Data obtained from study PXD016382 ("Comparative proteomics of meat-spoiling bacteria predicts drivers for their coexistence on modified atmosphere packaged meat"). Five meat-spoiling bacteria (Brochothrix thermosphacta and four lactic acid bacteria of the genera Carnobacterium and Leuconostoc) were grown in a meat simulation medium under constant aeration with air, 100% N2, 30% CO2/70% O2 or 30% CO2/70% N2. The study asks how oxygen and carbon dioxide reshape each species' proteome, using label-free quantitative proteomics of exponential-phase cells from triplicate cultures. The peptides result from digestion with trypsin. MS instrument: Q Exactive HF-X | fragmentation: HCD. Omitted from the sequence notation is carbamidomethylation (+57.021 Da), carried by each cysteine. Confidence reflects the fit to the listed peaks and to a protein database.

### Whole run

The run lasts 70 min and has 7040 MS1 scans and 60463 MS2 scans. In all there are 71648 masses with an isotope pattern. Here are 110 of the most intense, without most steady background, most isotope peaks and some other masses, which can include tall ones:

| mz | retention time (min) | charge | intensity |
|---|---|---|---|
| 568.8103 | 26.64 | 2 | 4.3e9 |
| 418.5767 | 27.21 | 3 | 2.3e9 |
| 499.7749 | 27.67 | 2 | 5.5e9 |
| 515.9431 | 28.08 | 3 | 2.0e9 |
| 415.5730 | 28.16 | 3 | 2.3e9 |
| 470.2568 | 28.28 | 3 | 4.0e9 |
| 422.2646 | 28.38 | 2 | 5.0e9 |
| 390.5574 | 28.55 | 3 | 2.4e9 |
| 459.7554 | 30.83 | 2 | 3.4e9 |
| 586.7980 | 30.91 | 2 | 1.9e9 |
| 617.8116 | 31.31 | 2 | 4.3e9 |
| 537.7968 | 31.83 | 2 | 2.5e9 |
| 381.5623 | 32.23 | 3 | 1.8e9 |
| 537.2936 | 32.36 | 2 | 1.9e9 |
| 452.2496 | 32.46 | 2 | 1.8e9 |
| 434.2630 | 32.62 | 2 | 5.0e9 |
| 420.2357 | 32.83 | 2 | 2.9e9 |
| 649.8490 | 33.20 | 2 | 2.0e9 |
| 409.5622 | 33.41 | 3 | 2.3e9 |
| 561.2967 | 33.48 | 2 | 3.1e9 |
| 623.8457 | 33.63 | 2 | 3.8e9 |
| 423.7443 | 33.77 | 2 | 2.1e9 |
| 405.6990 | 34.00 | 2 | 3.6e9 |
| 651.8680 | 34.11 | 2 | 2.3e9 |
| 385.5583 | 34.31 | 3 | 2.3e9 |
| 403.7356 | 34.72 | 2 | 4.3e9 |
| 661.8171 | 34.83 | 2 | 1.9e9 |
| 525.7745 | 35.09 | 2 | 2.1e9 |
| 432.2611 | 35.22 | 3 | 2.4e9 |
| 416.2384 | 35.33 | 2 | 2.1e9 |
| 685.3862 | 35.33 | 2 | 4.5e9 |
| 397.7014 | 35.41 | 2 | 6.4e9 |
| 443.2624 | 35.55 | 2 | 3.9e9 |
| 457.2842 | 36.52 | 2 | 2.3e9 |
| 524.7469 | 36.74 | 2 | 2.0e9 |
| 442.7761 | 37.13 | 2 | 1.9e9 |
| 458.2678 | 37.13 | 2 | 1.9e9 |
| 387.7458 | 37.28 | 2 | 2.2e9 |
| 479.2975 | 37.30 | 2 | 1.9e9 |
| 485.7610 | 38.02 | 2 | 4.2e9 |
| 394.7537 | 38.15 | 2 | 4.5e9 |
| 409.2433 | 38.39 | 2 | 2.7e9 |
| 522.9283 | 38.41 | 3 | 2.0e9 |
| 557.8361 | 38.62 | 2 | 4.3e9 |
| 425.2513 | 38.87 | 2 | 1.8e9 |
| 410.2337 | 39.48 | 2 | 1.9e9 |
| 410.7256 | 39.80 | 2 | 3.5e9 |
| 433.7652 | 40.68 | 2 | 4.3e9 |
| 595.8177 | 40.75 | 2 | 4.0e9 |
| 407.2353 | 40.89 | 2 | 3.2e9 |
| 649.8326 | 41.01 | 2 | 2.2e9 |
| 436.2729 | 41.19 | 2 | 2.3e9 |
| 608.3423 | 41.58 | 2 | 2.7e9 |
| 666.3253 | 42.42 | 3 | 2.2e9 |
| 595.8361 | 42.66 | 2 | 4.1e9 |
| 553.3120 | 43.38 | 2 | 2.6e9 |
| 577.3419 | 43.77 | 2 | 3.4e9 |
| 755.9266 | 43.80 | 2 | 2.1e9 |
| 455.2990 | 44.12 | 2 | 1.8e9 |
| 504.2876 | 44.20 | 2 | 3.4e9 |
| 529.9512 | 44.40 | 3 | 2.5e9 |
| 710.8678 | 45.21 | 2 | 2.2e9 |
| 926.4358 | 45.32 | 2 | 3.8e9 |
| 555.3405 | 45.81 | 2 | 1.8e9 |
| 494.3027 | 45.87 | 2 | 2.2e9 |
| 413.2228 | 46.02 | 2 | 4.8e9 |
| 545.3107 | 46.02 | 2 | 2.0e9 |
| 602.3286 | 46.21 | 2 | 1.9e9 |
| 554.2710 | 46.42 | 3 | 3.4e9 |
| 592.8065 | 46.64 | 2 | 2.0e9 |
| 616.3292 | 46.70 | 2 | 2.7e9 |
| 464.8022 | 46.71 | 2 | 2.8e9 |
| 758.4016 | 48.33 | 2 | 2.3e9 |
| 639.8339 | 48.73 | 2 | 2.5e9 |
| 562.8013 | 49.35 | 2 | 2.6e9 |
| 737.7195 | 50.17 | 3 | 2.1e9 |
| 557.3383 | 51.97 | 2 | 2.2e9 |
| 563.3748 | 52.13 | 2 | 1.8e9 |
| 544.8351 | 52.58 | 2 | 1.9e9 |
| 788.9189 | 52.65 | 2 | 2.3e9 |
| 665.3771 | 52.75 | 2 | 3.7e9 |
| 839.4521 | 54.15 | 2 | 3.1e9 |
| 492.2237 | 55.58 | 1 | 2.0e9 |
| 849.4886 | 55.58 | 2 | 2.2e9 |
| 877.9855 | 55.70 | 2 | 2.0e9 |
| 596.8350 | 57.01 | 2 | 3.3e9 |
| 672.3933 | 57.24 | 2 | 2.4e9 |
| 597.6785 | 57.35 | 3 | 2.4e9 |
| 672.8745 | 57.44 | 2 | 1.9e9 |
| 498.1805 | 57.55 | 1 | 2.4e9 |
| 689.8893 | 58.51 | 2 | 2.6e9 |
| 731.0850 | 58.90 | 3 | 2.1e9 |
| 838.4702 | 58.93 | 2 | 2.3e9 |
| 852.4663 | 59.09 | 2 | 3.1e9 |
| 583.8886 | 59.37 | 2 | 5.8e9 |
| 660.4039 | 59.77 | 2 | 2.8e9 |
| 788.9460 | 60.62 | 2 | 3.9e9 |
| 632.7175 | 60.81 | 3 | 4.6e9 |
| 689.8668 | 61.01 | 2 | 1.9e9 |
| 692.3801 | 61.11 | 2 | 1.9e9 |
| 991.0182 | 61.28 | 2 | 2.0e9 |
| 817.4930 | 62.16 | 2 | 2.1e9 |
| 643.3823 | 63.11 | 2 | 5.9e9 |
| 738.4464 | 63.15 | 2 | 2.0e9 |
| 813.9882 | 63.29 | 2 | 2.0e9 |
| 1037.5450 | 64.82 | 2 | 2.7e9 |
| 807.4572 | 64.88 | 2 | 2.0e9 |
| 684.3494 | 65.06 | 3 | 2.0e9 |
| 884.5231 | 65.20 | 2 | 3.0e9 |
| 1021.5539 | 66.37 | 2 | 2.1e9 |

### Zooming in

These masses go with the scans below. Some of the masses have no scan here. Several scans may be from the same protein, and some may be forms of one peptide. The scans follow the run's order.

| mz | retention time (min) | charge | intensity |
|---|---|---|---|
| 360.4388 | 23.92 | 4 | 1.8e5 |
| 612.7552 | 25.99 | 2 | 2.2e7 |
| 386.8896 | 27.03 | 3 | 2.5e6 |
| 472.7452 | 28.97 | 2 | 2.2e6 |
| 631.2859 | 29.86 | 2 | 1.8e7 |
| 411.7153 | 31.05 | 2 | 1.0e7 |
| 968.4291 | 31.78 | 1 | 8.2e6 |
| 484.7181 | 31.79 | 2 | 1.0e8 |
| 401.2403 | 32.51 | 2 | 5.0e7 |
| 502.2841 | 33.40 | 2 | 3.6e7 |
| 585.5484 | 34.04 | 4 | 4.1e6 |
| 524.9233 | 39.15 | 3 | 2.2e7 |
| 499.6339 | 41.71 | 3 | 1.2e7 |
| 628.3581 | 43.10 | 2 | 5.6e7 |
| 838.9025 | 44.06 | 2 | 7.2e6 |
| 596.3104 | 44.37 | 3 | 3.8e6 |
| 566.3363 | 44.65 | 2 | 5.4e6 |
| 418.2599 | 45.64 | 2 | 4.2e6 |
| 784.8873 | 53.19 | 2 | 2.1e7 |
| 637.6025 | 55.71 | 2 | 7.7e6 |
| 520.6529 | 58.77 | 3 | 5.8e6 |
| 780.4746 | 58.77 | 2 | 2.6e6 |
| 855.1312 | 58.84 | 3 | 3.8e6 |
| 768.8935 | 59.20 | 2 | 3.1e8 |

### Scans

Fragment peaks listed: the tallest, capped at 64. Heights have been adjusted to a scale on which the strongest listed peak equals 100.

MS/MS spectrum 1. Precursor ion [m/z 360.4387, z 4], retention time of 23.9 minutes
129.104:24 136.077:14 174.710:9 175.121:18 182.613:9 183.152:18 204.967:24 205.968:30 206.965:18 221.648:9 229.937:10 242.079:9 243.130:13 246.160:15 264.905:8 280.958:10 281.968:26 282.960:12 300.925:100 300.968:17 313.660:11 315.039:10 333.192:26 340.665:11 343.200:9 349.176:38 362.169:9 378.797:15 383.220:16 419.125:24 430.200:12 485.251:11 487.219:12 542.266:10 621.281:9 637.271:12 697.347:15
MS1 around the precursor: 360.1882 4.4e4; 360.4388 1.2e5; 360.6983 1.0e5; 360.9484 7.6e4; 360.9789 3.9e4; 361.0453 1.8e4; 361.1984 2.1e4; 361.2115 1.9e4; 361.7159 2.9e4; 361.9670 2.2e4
Sequence: DGKETPLANEHAR picked at isotope +1 - firm, 99%
Protein: Peptide ABC transporter substrate-binding protein (CNY62_04075, A0A1D2L0Z2)
Ion assignments:
* 175.121 = y1
* 246.160 = y2
* 313.660 = y5++
* 340.665 = y6-NH3++
* 349.176 = y6++
* 383.220 = y3
* 430.200 = b4
* 697.347 = y6

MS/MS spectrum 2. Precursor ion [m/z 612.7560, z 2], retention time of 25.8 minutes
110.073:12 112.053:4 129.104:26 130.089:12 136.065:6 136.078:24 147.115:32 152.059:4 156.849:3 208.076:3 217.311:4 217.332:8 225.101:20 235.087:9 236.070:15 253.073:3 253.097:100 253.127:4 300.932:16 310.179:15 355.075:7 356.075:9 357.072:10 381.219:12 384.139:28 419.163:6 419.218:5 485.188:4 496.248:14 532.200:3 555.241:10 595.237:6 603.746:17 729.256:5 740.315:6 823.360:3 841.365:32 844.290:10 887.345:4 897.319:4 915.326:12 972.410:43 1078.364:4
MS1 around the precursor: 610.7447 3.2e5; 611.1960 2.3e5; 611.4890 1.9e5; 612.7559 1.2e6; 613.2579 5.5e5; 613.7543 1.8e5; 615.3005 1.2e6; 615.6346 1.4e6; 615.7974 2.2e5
Sequence: DHMTEDDAYK - firm, 99%
Protein: Response regulator (eutV, A0A1D2L2J6)
Ion assignments:
* 110.073 = imm H
* 129.104 = y1-H2O
* 130.089 = y1-NH3
* 136.078 = imm Y
* 147.115 = y1
* 225.101 = a2
* 235.087 = b2-H2O
* 253.097 = b2
* 310.179 = y2
* 381.219 = y3
* 384.139 = b3
* 485.188 = b4
* 496.248 = y4
* 555.241 = y9++
* 603.746 = parent-H2O++
* 729.256 = b6
* 740.315 = y6
* 823.360 = y7-H2O
* 841.365 = y7
* 844.290 = b7
* 897.319 = b8-H2O
* 915.326 = b8
* 972.410 = y8

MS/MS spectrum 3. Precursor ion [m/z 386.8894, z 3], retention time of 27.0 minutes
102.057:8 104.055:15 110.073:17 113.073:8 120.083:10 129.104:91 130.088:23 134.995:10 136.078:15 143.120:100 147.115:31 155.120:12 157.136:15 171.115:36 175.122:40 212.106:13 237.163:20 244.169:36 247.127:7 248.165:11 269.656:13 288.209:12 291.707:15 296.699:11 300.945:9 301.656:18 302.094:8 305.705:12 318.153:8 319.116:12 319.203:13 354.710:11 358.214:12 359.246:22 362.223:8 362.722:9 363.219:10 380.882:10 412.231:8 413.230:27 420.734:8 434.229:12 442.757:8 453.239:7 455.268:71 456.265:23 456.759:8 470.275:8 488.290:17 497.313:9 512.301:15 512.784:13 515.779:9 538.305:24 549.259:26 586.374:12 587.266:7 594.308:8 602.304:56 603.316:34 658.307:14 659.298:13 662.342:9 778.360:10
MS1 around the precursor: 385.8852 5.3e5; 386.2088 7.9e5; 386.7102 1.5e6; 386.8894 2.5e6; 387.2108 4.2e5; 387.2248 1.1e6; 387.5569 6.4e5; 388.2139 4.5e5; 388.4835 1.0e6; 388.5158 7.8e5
Sequence: VALEIQADATK - firm, 99%
Protein: VWA domain-containing protein (CNY62_04250, A0A1D2LLL7)
Ion assignments:
* 102.057 = imm E
* 129.104 = y1-H2O
* 130.088 = y1-NH3
* 143.120 = a2
* 147.115 = y1
* 171.115 = b2
* 248.165 = y2
* 319.203 = y3
* 380.882 = parent-H2O+++
* 434.229 = y4

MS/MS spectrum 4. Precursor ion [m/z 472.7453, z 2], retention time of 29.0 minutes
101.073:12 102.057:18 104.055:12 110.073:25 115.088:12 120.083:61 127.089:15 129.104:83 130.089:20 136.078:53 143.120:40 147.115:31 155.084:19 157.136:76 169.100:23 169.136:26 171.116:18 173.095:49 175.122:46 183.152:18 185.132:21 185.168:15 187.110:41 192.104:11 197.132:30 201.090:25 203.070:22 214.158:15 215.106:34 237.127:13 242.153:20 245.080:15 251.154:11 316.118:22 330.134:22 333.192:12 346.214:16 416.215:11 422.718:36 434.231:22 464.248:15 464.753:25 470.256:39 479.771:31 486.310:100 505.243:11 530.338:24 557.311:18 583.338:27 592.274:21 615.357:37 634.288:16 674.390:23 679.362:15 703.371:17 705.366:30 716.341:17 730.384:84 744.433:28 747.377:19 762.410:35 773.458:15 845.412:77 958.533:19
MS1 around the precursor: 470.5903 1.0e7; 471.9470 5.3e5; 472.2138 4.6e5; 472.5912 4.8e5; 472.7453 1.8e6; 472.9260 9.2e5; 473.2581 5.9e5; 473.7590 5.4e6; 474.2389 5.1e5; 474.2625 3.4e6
Sequence: VDDEPITR - firm, 99%
Protein: Response regulator (eutV, A0A1D2L2J6)
Ion assignments:
* 102.057 = imm E
* 175.122 = y1
* 187.110 = a2
* 215.106 = b2
* 330.134 = b3
* 486.310 = y4
* 615.357 = y5
* 730.384 = y6
* 845.412 = y7

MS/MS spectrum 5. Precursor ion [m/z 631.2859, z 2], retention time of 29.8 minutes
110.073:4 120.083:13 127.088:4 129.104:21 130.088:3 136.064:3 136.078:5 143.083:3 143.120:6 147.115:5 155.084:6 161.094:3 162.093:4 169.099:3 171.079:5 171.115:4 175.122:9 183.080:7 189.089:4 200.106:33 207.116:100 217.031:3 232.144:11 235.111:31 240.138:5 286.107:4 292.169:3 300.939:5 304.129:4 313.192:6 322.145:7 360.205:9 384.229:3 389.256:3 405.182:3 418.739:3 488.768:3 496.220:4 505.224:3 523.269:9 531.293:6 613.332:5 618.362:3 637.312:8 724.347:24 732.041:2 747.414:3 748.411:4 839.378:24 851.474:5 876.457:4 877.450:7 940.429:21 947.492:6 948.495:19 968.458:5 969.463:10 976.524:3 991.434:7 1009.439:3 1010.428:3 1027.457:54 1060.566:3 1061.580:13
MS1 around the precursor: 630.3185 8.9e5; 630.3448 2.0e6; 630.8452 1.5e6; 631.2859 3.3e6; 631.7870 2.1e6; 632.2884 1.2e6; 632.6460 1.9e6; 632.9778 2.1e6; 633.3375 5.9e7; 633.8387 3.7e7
Sequence: SFSTDSNYQGR - firm, 99%
Protein: N-acetyltransferase (CNY62_03565, A0A291BWH0)
Ion assignments:
* 120.083 = imm F
* 136.078 = imm Y
* 161.094 = internal-ST-CO
* 171.079 = internal-ST-H2O
* 175.122 = y1
* 189.089 = internal-ST
* 207.116 = a2
* 232.144 = y2
* 235.111 = b2
* 322.145 = b3
* 360.205 = y3
* 405.182 = b4-H2O
* 505.224 = y9-H2O++
* 523.269 = y4
* 637.312 = y5
* 724.347 = y6
* 839.378 = y7
* 940.429 = y8
* 1009.439 = y9-H2O
* 1010.428 = y9-NH3
* 1027.457 = y9
Looks chimeric with: AQIAEESDRLK (2+), giving y1 147.115, b2 200.106, b3 313.192, b4 384.229, y5 618.362, y6 747.414, y7 876.457, y8 947.492

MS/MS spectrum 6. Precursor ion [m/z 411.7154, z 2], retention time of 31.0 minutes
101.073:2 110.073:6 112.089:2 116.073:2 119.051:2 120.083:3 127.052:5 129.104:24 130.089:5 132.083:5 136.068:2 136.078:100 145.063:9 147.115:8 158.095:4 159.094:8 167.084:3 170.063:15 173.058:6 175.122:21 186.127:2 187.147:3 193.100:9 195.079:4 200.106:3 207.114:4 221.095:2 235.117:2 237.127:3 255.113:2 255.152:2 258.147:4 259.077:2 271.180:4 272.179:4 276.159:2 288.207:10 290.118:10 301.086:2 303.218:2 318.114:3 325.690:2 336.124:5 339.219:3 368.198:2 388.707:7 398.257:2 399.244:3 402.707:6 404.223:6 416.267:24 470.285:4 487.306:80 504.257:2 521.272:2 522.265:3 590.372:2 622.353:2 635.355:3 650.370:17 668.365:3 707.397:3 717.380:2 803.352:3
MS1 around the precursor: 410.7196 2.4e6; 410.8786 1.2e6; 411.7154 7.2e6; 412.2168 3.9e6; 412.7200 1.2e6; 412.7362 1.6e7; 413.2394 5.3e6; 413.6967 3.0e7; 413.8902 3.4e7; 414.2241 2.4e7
Sequence: DGYAQIR - firm, 99%
Protein: SsrA-binding protein (smpB, A0A1D2LX10)
Ion assignments:
* 101.073 = imm Q
* 112.089 = imm R-NH3
* 136.078 = imm Y
* 145.063 = a2
* 158.095 = y1-NH3
* 173.058 = b2
* 175.122 = y1
* 193.100 = internal-GY-CO
* 200.106 = internal-AQ
* 221.095 = internal-GY
* 271.180 = y2-NH3
* 288.207 = y2
* 318.114 = b3-H2O
* 325.690 = y5++
* 336.124 = b3
* 398.257 = y3-H2O
* 399.244 = y3-NH3
* 402.707 = parent-H2O++
* 416.267 = y3
* 487.306 = y4
* 650.370 = y5
* 707.397 = y6

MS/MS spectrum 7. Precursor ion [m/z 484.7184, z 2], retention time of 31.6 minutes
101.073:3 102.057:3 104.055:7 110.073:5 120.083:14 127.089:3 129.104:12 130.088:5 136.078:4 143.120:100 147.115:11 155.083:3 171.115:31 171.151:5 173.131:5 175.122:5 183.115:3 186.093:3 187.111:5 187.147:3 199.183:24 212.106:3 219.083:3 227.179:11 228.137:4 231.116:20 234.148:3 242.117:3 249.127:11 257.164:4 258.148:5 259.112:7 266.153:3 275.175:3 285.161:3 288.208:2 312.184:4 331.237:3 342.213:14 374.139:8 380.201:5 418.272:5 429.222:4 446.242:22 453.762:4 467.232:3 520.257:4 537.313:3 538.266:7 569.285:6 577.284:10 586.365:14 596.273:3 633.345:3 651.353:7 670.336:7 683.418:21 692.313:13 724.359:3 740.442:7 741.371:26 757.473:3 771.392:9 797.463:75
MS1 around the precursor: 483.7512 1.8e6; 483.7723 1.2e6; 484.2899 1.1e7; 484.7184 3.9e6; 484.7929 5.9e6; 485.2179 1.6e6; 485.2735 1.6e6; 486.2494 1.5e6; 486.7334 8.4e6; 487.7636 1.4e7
Sequence: EFDMGNQK - firm, 99%
Protein: inorganic diphosphatase (CNY62_07405, A0A1D2K153)
Ion assignments:
* 101.073 = imm Q
* 102.057 = a1
* 104.055 = imm M
* 120.083 = imm F
* 129.104 = y1-H2O
* 130.088 = y1-NH3
* 147.115 = y1
* 249.127 = a2
* 257.164 = y2-H2O
* 258.148 = y2-NH3
* 259.112 = b2-H2O
* 275.175 = y2
* 374.139 = b3-H2O
* 446.242 = y4
* 577.284 = y5
* 692.313 = y6
Looks chimeric with: AVGGPPASAIK (2+), giving b2 171.115, b3 228.137, b4 285.161, y3 331.237, y4 418.272, y6 586.365, y7 683.418, y8 740.442, y9 797.463

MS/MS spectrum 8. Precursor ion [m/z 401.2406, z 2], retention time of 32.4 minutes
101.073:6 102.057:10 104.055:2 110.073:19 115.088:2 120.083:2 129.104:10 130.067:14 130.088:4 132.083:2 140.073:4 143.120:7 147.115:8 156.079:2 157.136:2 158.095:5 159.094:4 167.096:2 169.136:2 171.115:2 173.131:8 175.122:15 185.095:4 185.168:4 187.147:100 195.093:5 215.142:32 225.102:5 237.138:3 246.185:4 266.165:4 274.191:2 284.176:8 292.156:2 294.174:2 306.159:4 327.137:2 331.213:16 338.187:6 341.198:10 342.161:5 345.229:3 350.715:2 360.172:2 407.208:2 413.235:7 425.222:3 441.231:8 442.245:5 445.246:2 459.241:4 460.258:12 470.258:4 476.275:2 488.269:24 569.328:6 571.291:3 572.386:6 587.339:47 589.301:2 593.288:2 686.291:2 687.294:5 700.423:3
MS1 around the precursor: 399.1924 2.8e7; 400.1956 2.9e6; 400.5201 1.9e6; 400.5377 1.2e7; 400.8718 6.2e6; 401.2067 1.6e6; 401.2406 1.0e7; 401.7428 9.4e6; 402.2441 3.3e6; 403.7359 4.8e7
Sequence: TLVFGHK - firm, 99%
Protein: inorganic diphosphatase (CNY62_07405, A0A1D2K153)
Ion assignments:
* 110.073 = imm H
* 120.083 = imm F
* 129.104 = y1-H2O
* 130.088 = y1-NH3
* 147.115 = y1
* 187.147 = a2
* 215.142 = b2
* 266.165 = y2-H2O
* 284.176 = y2
* 294.174 = y5++
* 341.198 = y3
* 342.161 = internal-FGH
* 350.715 = y6++
* 441.231 = internal-VFGH
* 470.258 = y4-H2O
* 488.269 = y4
* 587.339 = y5
* 700.423 = y6

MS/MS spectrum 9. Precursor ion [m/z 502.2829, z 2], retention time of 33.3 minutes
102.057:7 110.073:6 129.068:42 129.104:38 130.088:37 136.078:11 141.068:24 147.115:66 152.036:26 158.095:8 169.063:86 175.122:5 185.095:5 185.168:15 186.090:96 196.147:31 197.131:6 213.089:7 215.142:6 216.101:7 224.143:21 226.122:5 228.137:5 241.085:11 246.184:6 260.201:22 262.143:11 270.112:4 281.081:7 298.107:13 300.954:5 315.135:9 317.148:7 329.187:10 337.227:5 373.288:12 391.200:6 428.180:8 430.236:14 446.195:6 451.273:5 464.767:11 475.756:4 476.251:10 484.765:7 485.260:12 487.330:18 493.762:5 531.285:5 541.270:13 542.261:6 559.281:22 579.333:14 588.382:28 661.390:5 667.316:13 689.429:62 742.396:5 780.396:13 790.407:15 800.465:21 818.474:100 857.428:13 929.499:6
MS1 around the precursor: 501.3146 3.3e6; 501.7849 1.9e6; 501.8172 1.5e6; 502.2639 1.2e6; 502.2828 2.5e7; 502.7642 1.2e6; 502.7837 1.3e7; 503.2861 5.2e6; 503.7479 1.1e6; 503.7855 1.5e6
Sequence: GQETTNLIK - firm, 99%
Protein: Response regulator (eutV, A0A1D2L2J6)
Ion assignments:
* 102.057 = imm E
* 129.104 = y1-H2O
* 130.088 = y1-NH3
* 147.115 = y1
* 158.095 = a2
* 169.063 = b2-NH3
* 186.090 = b2
* 216.101 = internal-TN
* 228.137 = internal-NL
* 260.201 = y2
* 298.107 = b3-NH3
* 315.135 = b3
* 317.148 = internal-TTN
* 329.187 = internal-TNL
* 373.288 = y3
* 430.236 = internal-TTNL
* 446.195 = internal-ETTN
* 464.767 = y8-H2O++
* 487.330 = y4
* 588.382 = y5
* 689.429 = y6
* 800.465 = y7-H2O
* 818.474 = y7

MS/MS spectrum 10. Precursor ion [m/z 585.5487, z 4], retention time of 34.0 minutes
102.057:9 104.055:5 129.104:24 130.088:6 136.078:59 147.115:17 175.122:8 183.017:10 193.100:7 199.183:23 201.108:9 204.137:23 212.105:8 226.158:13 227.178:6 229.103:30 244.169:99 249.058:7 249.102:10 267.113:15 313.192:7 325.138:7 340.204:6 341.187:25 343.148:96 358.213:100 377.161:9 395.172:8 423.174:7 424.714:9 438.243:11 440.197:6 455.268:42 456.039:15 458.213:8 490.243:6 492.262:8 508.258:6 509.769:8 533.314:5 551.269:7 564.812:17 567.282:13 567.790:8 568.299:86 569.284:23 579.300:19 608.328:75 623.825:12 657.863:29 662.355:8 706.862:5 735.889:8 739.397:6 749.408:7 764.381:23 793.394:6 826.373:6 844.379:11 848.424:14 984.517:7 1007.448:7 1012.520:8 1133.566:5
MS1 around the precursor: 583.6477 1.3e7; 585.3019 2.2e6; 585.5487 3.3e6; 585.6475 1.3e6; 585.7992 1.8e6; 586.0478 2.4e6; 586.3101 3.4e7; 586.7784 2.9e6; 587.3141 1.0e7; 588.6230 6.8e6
Sequence: ESTKTEEGYVSSENRPELVGK - good, 90%
Protein: Putative membrane bound hydrolase (BTBSAS_230009, A0A2X0RMQ0)
Ion assignments:
* 102.057 = a1
* 129.104 = y1-H2O
* 130.088 = y1-NH3
* 136.078 = imm Y
* 147.115 = y1
* 204.137 = y2
* 564.812 = y10++
* 608.328 = y11++
* 657.863 = y12++
* 739.397 = y13++
* 844.379 = b8-H2O
* 1007.448 = b9-H2O

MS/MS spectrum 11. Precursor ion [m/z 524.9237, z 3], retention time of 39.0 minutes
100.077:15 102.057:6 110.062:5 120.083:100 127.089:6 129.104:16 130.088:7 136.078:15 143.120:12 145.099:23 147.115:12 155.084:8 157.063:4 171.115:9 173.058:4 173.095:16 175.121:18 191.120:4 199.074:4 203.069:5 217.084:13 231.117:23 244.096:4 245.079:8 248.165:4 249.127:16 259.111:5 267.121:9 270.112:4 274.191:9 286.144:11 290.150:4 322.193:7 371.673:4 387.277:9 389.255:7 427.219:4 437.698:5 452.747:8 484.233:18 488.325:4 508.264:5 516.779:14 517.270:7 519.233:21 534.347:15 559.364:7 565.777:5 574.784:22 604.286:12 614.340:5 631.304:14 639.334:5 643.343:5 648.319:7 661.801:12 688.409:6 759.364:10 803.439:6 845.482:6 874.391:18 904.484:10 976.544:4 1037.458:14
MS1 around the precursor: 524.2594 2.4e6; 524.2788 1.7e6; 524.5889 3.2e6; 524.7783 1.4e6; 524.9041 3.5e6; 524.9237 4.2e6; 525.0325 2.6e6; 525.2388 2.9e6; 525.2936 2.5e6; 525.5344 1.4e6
Sequence: KDTVGEEDYEIFK - fair, 80%
Protein: Lysine--tRNA ligase (lysS, A0A5F0MW90, Carnobacterium divergens), if the peptide is right
Ion assignments:
* 102.057 = imm E
* 120.083 = imm F
* 129.104 = y1-H2O
* 130.088 = y1-NH3
* 136.078 = imm Y
* 147.115 = y1
* 173.095 = b3++
* 286.144 = internal-VGE
* 371.673 = b7-NH3++
* 437.698 = b8++
* 519.233 = b9++
* 759.364 = b7
* 874.391 = b8
* 1037.458 = b9

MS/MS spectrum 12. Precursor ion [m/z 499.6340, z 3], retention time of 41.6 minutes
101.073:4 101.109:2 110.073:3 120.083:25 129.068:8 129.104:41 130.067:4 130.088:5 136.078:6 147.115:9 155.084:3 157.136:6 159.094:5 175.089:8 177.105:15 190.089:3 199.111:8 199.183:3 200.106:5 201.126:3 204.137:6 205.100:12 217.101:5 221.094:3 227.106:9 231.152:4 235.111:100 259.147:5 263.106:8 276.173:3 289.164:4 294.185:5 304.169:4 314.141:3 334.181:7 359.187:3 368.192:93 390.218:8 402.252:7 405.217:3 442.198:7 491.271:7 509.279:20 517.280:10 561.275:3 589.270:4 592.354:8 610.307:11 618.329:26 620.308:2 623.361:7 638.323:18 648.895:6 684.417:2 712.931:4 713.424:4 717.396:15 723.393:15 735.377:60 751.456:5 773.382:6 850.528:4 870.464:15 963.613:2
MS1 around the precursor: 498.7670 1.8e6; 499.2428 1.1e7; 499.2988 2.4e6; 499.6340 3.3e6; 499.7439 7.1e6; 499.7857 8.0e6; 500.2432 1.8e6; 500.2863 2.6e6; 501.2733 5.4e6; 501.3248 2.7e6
Sequence: AGAIGYLVKPLHEK picked at isotope +1 - good, 90%
Protein: Response regulator (eutV, A0A1D2L2J6)
Ion assignments:
* 101.073 = a2
* 101.109 = imm K
* 110.073 = imm H
* 129.068 = b2
* 129.104 = y1-H2O
* 130.088 = y1-NH3
* 136.078 = imm Y
* 147.115 = y1
* 200.106 = b3
* 509.279 = y4-NH3
* 592.354 = y10++
* 623.361 = y5
* 648.895 = y11++
* 684.417 = y12++
* 712.931 = y13++
* 751.456 = y6
* 850.528 = y7
* 963.613 = y8

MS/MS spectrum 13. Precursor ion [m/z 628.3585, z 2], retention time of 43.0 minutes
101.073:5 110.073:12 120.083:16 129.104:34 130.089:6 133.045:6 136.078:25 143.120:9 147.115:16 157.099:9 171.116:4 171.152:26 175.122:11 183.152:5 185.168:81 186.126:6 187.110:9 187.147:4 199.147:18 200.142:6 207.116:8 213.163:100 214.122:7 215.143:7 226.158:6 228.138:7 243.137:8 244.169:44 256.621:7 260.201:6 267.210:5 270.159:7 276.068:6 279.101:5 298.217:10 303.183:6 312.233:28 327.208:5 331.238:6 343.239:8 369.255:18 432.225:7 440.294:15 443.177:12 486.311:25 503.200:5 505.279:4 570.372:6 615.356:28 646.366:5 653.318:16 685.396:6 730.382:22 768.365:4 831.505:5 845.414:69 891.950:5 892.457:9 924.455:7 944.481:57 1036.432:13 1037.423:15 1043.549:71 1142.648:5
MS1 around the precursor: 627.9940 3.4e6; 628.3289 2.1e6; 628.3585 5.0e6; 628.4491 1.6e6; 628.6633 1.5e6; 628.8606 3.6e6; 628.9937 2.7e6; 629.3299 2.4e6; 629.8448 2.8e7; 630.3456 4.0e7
Compared with scan 4, the neutral mass is about 311.23 Da heavier. Recurring here: scan 4's y1, y4, y5, y6 and y7.
Sequence: IVVVDDEPITR - firm, 99%
Protein: Response regulator (eutV, A0A1D2L2J6)
Ion assignments:
* 171.152 = internal-VV-CO
* 175.122 = y1
* 185.168 = a2
* 187.147 = internal-IT-CO
* 199.147 = internal-VV
* 213.163 = b2
* 215.143 = internal-IT
* 298.217 = internal-VVV
* 312.233 = b3
* 486.311 = y4
* 615.356 = y5
* 730.382 = y6
* 845.414 = y7
* 944.481 = y8
* 1043.549 = y9
Looks chimeric with: VGLEEHTTGICDVQVPK (3+), giving y1 147.115, b2 157.099, y2 244.169, y3 343.239, y5 570.372, y6 685.396, b9 924.455

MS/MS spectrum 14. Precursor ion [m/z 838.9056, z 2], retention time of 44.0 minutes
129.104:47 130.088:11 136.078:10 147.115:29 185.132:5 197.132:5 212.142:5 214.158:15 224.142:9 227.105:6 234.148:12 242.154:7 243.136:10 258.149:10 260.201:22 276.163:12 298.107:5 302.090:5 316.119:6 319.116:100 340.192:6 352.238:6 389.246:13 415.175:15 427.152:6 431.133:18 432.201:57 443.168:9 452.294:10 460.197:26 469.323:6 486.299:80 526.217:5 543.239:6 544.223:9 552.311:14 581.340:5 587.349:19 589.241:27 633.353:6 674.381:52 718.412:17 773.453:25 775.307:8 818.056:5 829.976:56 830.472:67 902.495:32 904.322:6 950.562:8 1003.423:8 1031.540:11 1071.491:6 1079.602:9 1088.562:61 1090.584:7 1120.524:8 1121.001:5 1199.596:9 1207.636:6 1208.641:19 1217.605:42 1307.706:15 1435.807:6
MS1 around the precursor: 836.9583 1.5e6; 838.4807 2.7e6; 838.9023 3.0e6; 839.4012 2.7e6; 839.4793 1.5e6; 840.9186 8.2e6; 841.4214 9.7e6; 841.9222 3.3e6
Sequence: unidentified

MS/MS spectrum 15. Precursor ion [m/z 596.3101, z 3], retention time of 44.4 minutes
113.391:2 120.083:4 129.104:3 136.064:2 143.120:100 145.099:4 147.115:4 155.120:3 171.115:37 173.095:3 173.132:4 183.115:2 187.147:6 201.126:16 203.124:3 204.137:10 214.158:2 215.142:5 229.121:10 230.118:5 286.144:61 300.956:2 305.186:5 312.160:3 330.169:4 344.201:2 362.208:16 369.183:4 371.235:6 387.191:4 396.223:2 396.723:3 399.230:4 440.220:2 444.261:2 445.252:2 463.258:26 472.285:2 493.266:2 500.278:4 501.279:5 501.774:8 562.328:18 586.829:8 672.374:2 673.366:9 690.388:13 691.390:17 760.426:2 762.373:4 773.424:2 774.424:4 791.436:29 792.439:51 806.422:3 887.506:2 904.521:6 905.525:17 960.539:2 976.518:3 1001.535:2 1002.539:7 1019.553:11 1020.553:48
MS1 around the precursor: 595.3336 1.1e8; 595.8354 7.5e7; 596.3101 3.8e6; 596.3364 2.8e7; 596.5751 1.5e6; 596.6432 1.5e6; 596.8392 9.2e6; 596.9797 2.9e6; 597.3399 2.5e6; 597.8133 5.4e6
Sequence: unassigned

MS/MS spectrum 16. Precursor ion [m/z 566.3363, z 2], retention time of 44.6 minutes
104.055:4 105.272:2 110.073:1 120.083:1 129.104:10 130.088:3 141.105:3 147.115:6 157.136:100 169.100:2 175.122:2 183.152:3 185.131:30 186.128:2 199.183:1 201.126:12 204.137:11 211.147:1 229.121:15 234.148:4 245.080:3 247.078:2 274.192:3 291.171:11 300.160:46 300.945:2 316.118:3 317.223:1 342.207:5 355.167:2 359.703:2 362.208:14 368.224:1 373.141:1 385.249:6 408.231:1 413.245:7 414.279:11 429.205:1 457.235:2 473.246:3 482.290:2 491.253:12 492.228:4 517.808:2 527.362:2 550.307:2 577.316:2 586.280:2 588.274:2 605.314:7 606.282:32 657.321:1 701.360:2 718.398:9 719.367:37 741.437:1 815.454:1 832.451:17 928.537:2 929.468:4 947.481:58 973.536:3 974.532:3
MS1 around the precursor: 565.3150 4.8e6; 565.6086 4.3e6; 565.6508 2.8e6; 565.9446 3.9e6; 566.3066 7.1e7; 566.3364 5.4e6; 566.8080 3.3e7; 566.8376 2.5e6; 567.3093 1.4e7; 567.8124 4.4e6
Sequence: LDEVMLKRK - speculative, 35%
Protein: Transcriptional regulator (yozG, A0A1D2LGH6), if the peptide is right
Ion assignments:
* 104.055 = imm M
* 129.104 = y1-H2O
* 130.088 = y1-NH3
* 147.115 = y1
* 201.126 = a2
* 229.121 = b2
* 457.235 = b4
* 588.274 = b5
* 701.360 = b6
Looks chimeric with: AIDLLDEAGSK (2+), giving b2 185.131, y2 234.148, y3 291.171, b3 300.160, y4 362.208, b4 413.245, y5 491.253, y6 606.282, y7 719.367, y8 832.451, y9 947.481

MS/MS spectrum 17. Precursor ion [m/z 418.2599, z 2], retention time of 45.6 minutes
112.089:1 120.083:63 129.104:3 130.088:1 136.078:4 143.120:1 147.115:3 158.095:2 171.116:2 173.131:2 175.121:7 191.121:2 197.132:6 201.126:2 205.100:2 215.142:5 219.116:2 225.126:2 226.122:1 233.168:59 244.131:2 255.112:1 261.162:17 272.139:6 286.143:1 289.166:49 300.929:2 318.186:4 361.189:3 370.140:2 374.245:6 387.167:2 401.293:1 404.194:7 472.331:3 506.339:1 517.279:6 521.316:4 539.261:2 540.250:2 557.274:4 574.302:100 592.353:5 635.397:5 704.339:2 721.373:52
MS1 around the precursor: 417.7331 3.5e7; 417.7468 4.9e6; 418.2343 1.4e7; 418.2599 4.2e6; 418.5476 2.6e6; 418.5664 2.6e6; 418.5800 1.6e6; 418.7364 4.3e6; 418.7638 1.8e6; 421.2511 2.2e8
Sequence: LSYAILR - fair, 65%
Protein: Putative Na+driven efflux transporter (BTBSAS_220033, A0A2X0QUL1), if the peptide is right
Ion assignments:
* 112.089 = imm R-NH3
* 136.078 = imm Y
* 158.095 = y1-NH3
* 173.131 = a2
* 175.121 = y1
* 201.126 = b2
* 401.293 = y3
* 472.331 = y4
* 635.397 = y5

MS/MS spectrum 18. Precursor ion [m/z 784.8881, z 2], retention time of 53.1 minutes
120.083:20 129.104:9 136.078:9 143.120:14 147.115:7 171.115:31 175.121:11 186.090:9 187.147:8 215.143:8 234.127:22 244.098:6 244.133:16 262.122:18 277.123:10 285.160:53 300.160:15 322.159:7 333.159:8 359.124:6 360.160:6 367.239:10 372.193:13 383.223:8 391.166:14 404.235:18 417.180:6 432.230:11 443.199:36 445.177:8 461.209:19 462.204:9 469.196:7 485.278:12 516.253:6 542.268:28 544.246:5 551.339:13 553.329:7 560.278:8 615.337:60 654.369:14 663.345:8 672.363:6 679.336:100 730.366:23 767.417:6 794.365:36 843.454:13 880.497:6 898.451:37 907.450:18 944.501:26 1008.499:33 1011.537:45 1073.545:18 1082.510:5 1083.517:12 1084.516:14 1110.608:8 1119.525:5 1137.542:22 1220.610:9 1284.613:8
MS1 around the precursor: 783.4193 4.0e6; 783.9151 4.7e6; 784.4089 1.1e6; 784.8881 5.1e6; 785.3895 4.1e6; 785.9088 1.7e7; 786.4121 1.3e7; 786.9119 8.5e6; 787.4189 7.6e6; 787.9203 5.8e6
Sequence: VANFETLDPLM(+15.99)M(+15.99)R - firm, 99%
Protein: inorganic diphosphatase (CNY62_07405, A0A1D2K153)
Ion assignments:
* 120.083 = imm F
* 143.120 = a2
* 171.115 = b2
* 175.121 = y1
* 285.160 = b3
* 322.159 = y2
* 333.159 = internal-ANF
* 391.166 = internal-NFE
* 404.235 = a4
* 432.230 = b4
* 462.204 = internal-ANFE
* 469.196 = y3
* 544.246 = b5-NH3
* 615.337 = y5-CH4SO
* 679.336 = y5
* 730.366 = y6-CH4SO
* 794.365 = y6
* 843.454 = y7-CH4SO
* 907.450 = y7
* 944.501 = y8-CH4SO
* 1008.499 = y8
* 1073.545 = y9-CH4SO
* 1119.525 = y9-H2O
* 1137.542 = y9
* 1220.610 = y10-CH4SO
* 1284.613 = y10

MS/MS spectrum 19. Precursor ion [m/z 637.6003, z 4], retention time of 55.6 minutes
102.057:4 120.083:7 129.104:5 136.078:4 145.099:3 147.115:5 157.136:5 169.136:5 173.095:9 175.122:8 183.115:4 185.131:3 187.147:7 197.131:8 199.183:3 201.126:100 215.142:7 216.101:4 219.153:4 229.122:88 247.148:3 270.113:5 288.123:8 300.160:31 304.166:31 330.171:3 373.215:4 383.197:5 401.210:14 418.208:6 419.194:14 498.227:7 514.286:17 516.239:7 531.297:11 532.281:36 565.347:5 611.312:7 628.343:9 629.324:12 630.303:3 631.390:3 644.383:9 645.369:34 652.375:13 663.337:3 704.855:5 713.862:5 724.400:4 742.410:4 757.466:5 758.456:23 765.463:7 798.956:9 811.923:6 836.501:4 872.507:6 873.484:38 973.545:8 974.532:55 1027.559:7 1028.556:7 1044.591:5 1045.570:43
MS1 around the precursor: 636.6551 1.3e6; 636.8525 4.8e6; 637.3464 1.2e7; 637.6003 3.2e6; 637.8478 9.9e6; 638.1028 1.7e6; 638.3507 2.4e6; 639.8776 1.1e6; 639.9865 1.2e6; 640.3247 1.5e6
Sequence: TLVFGHKNPDTDTITAALSYAALK - good, 90%
Protein: inorganic diphosphatase (CNY62_07405, A0A1D2K153)
Ion assignments:
* 120.083 = imm F
* 129.104 = y1-H2O
* 136.078 = imm Y
* 147.115 = y1
* 187.147 = a2
* 197.131 = b2-H2O
* 215.142 = b2
* 565.347 = y5
* 652.375 = y6
* 663.337 = b12++
* 704.855 = b13-H2O++
* 713.862 = b13++
* 765.463 = y7
* 811.923 = b15-H2O++
* 836.501 = y8
Looks chimeric with: DLATDLIINER (2+), giving y1 175.122, b2 229.122, b3 300.160, y2 304.166, b4 401.210, y3 418.208, b5 516.239, y4 531.297, b6 629.324, y5 644.383, b7 742.410, y6 757.466, y8 973.545

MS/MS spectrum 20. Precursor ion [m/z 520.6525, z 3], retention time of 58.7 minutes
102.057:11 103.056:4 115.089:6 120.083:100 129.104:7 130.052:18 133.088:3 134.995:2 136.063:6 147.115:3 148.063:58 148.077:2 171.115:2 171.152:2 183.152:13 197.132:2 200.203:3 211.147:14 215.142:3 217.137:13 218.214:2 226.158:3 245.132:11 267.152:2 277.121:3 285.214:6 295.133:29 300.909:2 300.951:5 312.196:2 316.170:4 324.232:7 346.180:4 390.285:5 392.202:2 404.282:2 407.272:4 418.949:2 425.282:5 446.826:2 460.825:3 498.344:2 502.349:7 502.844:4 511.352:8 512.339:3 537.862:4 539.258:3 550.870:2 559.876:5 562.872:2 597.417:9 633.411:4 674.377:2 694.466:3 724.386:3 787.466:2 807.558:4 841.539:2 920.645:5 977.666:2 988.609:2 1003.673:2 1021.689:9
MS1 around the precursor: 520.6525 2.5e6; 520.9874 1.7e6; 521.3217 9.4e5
Sequence: KKQIVPIITPFFE - firm, 99%
Protein: inorganic diphosphatase (CNY62_07405, A0A1D2K153)
Ion assignments:
* 102.057 = imm E
* 120.083 = imm F
* 129.104 = b2++
* 130.052 = y1-H2O
* 148.063 = y1
* 183.152 = internal-PI-CO
* 197.132 = internal-VP
* 211.147 = internal-PI
* 215.142 = internal-IT
* 217.137 = internal-PF-CO
* 245.132 = internal-PF
* 277.121 = y2-H2O
* 295.133 = y2
* 312.196 = internal-ITP
* 324.232 = internal-PII
* 346.180 = internal-TPF
* 392.202 = internal-PFF
* 404.282 = b7++
* 425.282 = internal-PIIT
* 460.825 = b8++
* 498.344 = b4
* 502.349 = b9-H2O++
* 511.352 = b9++
* 539.258 = y4
* 550.870 = b10-H2O++
* 559.876 = b10++
* 597.417 = b5
* 633.411 = b11++
* 694.466 = b6
* 807.558 = b7
* 920.645 = b8
* 1003.673 = b9-H2O
* 1021.689 = b9

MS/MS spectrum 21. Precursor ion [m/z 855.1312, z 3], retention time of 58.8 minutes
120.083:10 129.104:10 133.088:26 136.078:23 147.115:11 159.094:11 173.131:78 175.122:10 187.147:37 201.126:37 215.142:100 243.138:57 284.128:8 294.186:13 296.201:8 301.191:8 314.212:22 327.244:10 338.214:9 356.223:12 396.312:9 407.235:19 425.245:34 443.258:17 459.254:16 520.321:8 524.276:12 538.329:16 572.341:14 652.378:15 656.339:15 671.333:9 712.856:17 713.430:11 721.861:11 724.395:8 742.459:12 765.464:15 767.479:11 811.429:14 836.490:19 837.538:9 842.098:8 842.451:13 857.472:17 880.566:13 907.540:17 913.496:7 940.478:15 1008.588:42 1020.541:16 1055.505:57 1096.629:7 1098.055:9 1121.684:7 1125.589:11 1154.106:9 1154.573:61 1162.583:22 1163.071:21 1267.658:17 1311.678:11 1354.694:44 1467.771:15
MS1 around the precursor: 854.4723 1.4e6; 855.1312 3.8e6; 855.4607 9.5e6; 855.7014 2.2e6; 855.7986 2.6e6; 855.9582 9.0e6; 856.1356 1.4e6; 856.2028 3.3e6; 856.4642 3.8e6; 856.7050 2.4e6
Against scan 19, the neutral mass is about 16.00 Da heavier. Shared peaks include that scan's b2, y1, y6 and y7. Moved by the same mass, divided by the ion's charge: scan 19's b12++ to 671.333, b13++ to 721.861.
Sequence: TLVFGH(+15.99)KNPDTDTITAALSYAALK - fair, 65%
Protein: inorganic diphosphatase (CNY62_07405, A0A1D2K153), if the peptide is right
Ion assignments:
* 120.083 = imm F
* 129.104 = y1-H2O
* 136.078 = imm Y
* 147.115 = y1
* 187.147 = a2
* 215.142 = b2
* 296.201 = b3-H2O
* 314.212 = b3
* 652.378 = y6
* 671.333 = b12++
* 712.856 = b13-H2O++
* 721.861 = b13++
* 765.464 = y7
* 907.540 = y9
* 913.496 = b8
* 1008.588 = y10
* 1121.684 = y11
* 1125.589 = b10

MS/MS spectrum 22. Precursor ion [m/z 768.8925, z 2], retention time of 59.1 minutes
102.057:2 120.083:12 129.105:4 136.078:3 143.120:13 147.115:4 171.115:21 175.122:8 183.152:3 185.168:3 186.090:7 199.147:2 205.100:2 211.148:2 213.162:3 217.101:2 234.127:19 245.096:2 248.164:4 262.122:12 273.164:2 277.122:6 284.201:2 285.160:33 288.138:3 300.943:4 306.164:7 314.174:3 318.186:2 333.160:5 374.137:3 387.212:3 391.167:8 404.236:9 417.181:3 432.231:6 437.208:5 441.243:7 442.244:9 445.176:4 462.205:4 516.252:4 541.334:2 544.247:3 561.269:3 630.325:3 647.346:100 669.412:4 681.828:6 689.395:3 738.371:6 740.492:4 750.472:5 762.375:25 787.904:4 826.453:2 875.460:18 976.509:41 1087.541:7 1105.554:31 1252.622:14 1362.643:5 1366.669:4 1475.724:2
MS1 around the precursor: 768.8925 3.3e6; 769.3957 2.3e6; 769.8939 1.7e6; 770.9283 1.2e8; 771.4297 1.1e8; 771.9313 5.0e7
Against scan 18, this peptide measures about 31.99 Da lighter. Recurring here: that scan's b2, b3, b4 and y1. Moved by the same mass: scan 18's y3 to 437.208, y5 to 647.346, y6 to 762.375, y7 to 875.460, y8 to 976.509.
Sequence: VANFETLDPLMMR - firm, 99%
Protein: inorganic diphosphatase (CNY62_07405, A0A1D2K153)
Ion assignments:
* 102.057 = imm E
* 120.083 = imm F
* 143.120 = a2
* 171.115 = b2
* 175.122 = y1
* 183.152 = internal-PL-CO
* 186.090 = internal-AN
* 211.148 = internal-PL
* 234.127 = internal-NF-CO
* 262.122 = internal-NF
* 277.122 = internal-FE
* 285.160 = b3
* 306.164 = y2
* 333.160 = internal-ANF
* 391.167 = internal-NFE
* 404.236 = a4
* 432.231 = b4
* 437.208 = y3
* 462.205 = internal-ANFE
* 544.247 = b5-NH3
* 630.325 = y5-NH3
* 647.346 = y5
* 762.375 = y6
* 875.460 = y7
* 976.509 = y8
* 1087.541 = y9-H2O
* 1105.554 = y9
* 1252.622 = y10
* 1366.669 = y11
Looks chimeric with: FGIEALVVIGGDGSYHGAEALTK (3+), giving y1 147.115, b2 205.100, y2 248.164, b3 318.186, y7 689.395, y8 826.453, y14 1362.643, y15 1475.724

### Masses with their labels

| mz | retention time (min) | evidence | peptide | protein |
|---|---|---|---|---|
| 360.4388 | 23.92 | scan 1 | DGKETPLANEHAR picked at isotope +1 | Peptide ABC transporter substrate-binding protein (A0A1D2L0Z2) |
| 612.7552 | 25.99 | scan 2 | DHMTEDDAYK | eutV |
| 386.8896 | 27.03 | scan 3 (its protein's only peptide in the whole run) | VALEIQADATK | VWA domain-containing protein (A0A1D2LLL7) (rests on one peptide) |
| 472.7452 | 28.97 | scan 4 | VDDEPITR | eutV |
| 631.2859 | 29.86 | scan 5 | SFSTDSNYQGR | N-acetyltransferase (A0A291BWH0) |
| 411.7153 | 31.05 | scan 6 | DGYAQIR | smpB |
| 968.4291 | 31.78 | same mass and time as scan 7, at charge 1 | EFDMGNQK | inorganic diphosphatase (A0A1D2K153) |
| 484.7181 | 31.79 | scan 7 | EFDMGNQK | inorganic diphosphatase (A0A1D2K153) |
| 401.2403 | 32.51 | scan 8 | TLVFGHK | inorganic diphosphatase (A0A1D2K153) |
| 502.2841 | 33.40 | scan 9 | GQETTNLIK | eutV |
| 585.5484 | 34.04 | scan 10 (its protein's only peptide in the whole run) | ESTKTEEGYVSSENRPELVGK | Putative membrane bound hydrolase (A0A2X0RMQ0) (rests on one peptide) |
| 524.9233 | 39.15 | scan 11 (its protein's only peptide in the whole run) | KDTVGEEDYEIFK (uncertain) | lysS, if the peptide is right (rests on one peptide) |
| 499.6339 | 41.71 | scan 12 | AGAIGYLVKPLHEK picked at isotope +1 | eutV |
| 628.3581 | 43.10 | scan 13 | IVVVDDEPITR | eutV |
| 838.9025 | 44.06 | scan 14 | unassigned | - |
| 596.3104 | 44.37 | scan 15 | unassigned | - |
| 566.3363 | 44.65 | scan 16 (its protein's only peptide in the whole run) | LDEVMLKRK (only a guess) | yozG, if the peptide is right (rests on one peptide) |
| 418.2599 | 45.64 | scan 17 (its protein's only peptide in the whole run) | LSYAILR (uncertain) | Putative Na+driven efflux transporter (A0A2X0QUL1), if the peptide is right (rests on one peptide) |
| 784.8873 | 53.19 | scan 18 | VANFETLDPLM(+15.99)M(+15.99)R | inorganic diphosphatase (A0A1D2K153) |
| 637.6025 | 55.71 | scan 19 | TLVFGHKNPDTDTITAALSYAALK | inorganic diphosphatase (A0A1D2K153) |
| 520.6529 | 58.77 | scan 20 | KKQIVPIITPFFE | inorganic diphosphatase (A0A1D2K153) |
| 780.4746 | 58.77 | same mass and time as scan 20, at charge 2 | KKQIVPIITPFFE | inorganic diphosphatase (A0A1D2K153) |
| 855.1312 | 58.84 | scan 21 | TLVFGH(+15.99)KNPDTDTITAALSYAALK (uncertain) | inorganic diphosphatase (A0A1D2K153), if the peptide is right |
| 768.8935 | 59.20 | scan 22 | VANFETLDPLMMR | inorganic diphosphatase (A0A1D2K153) |

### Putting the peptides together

- Scans 2, 4, 9, 12 and 13: 5 peptides of Response regulator (eutV, A0A1D2L2J6). These scans cover residues 5-15, 96-109, 122-130 and 156-165 of its 190 residues.
- Scans 7, 8, 18, 19, 20 and 22: 5 peptides of inorganic diphosphatase (CNY62_07405, A0A1D2K153). These scans cover residues 4-27, 100-112, 206-213 and 296-308 of its 308 residues. Scan 21 may belong here too.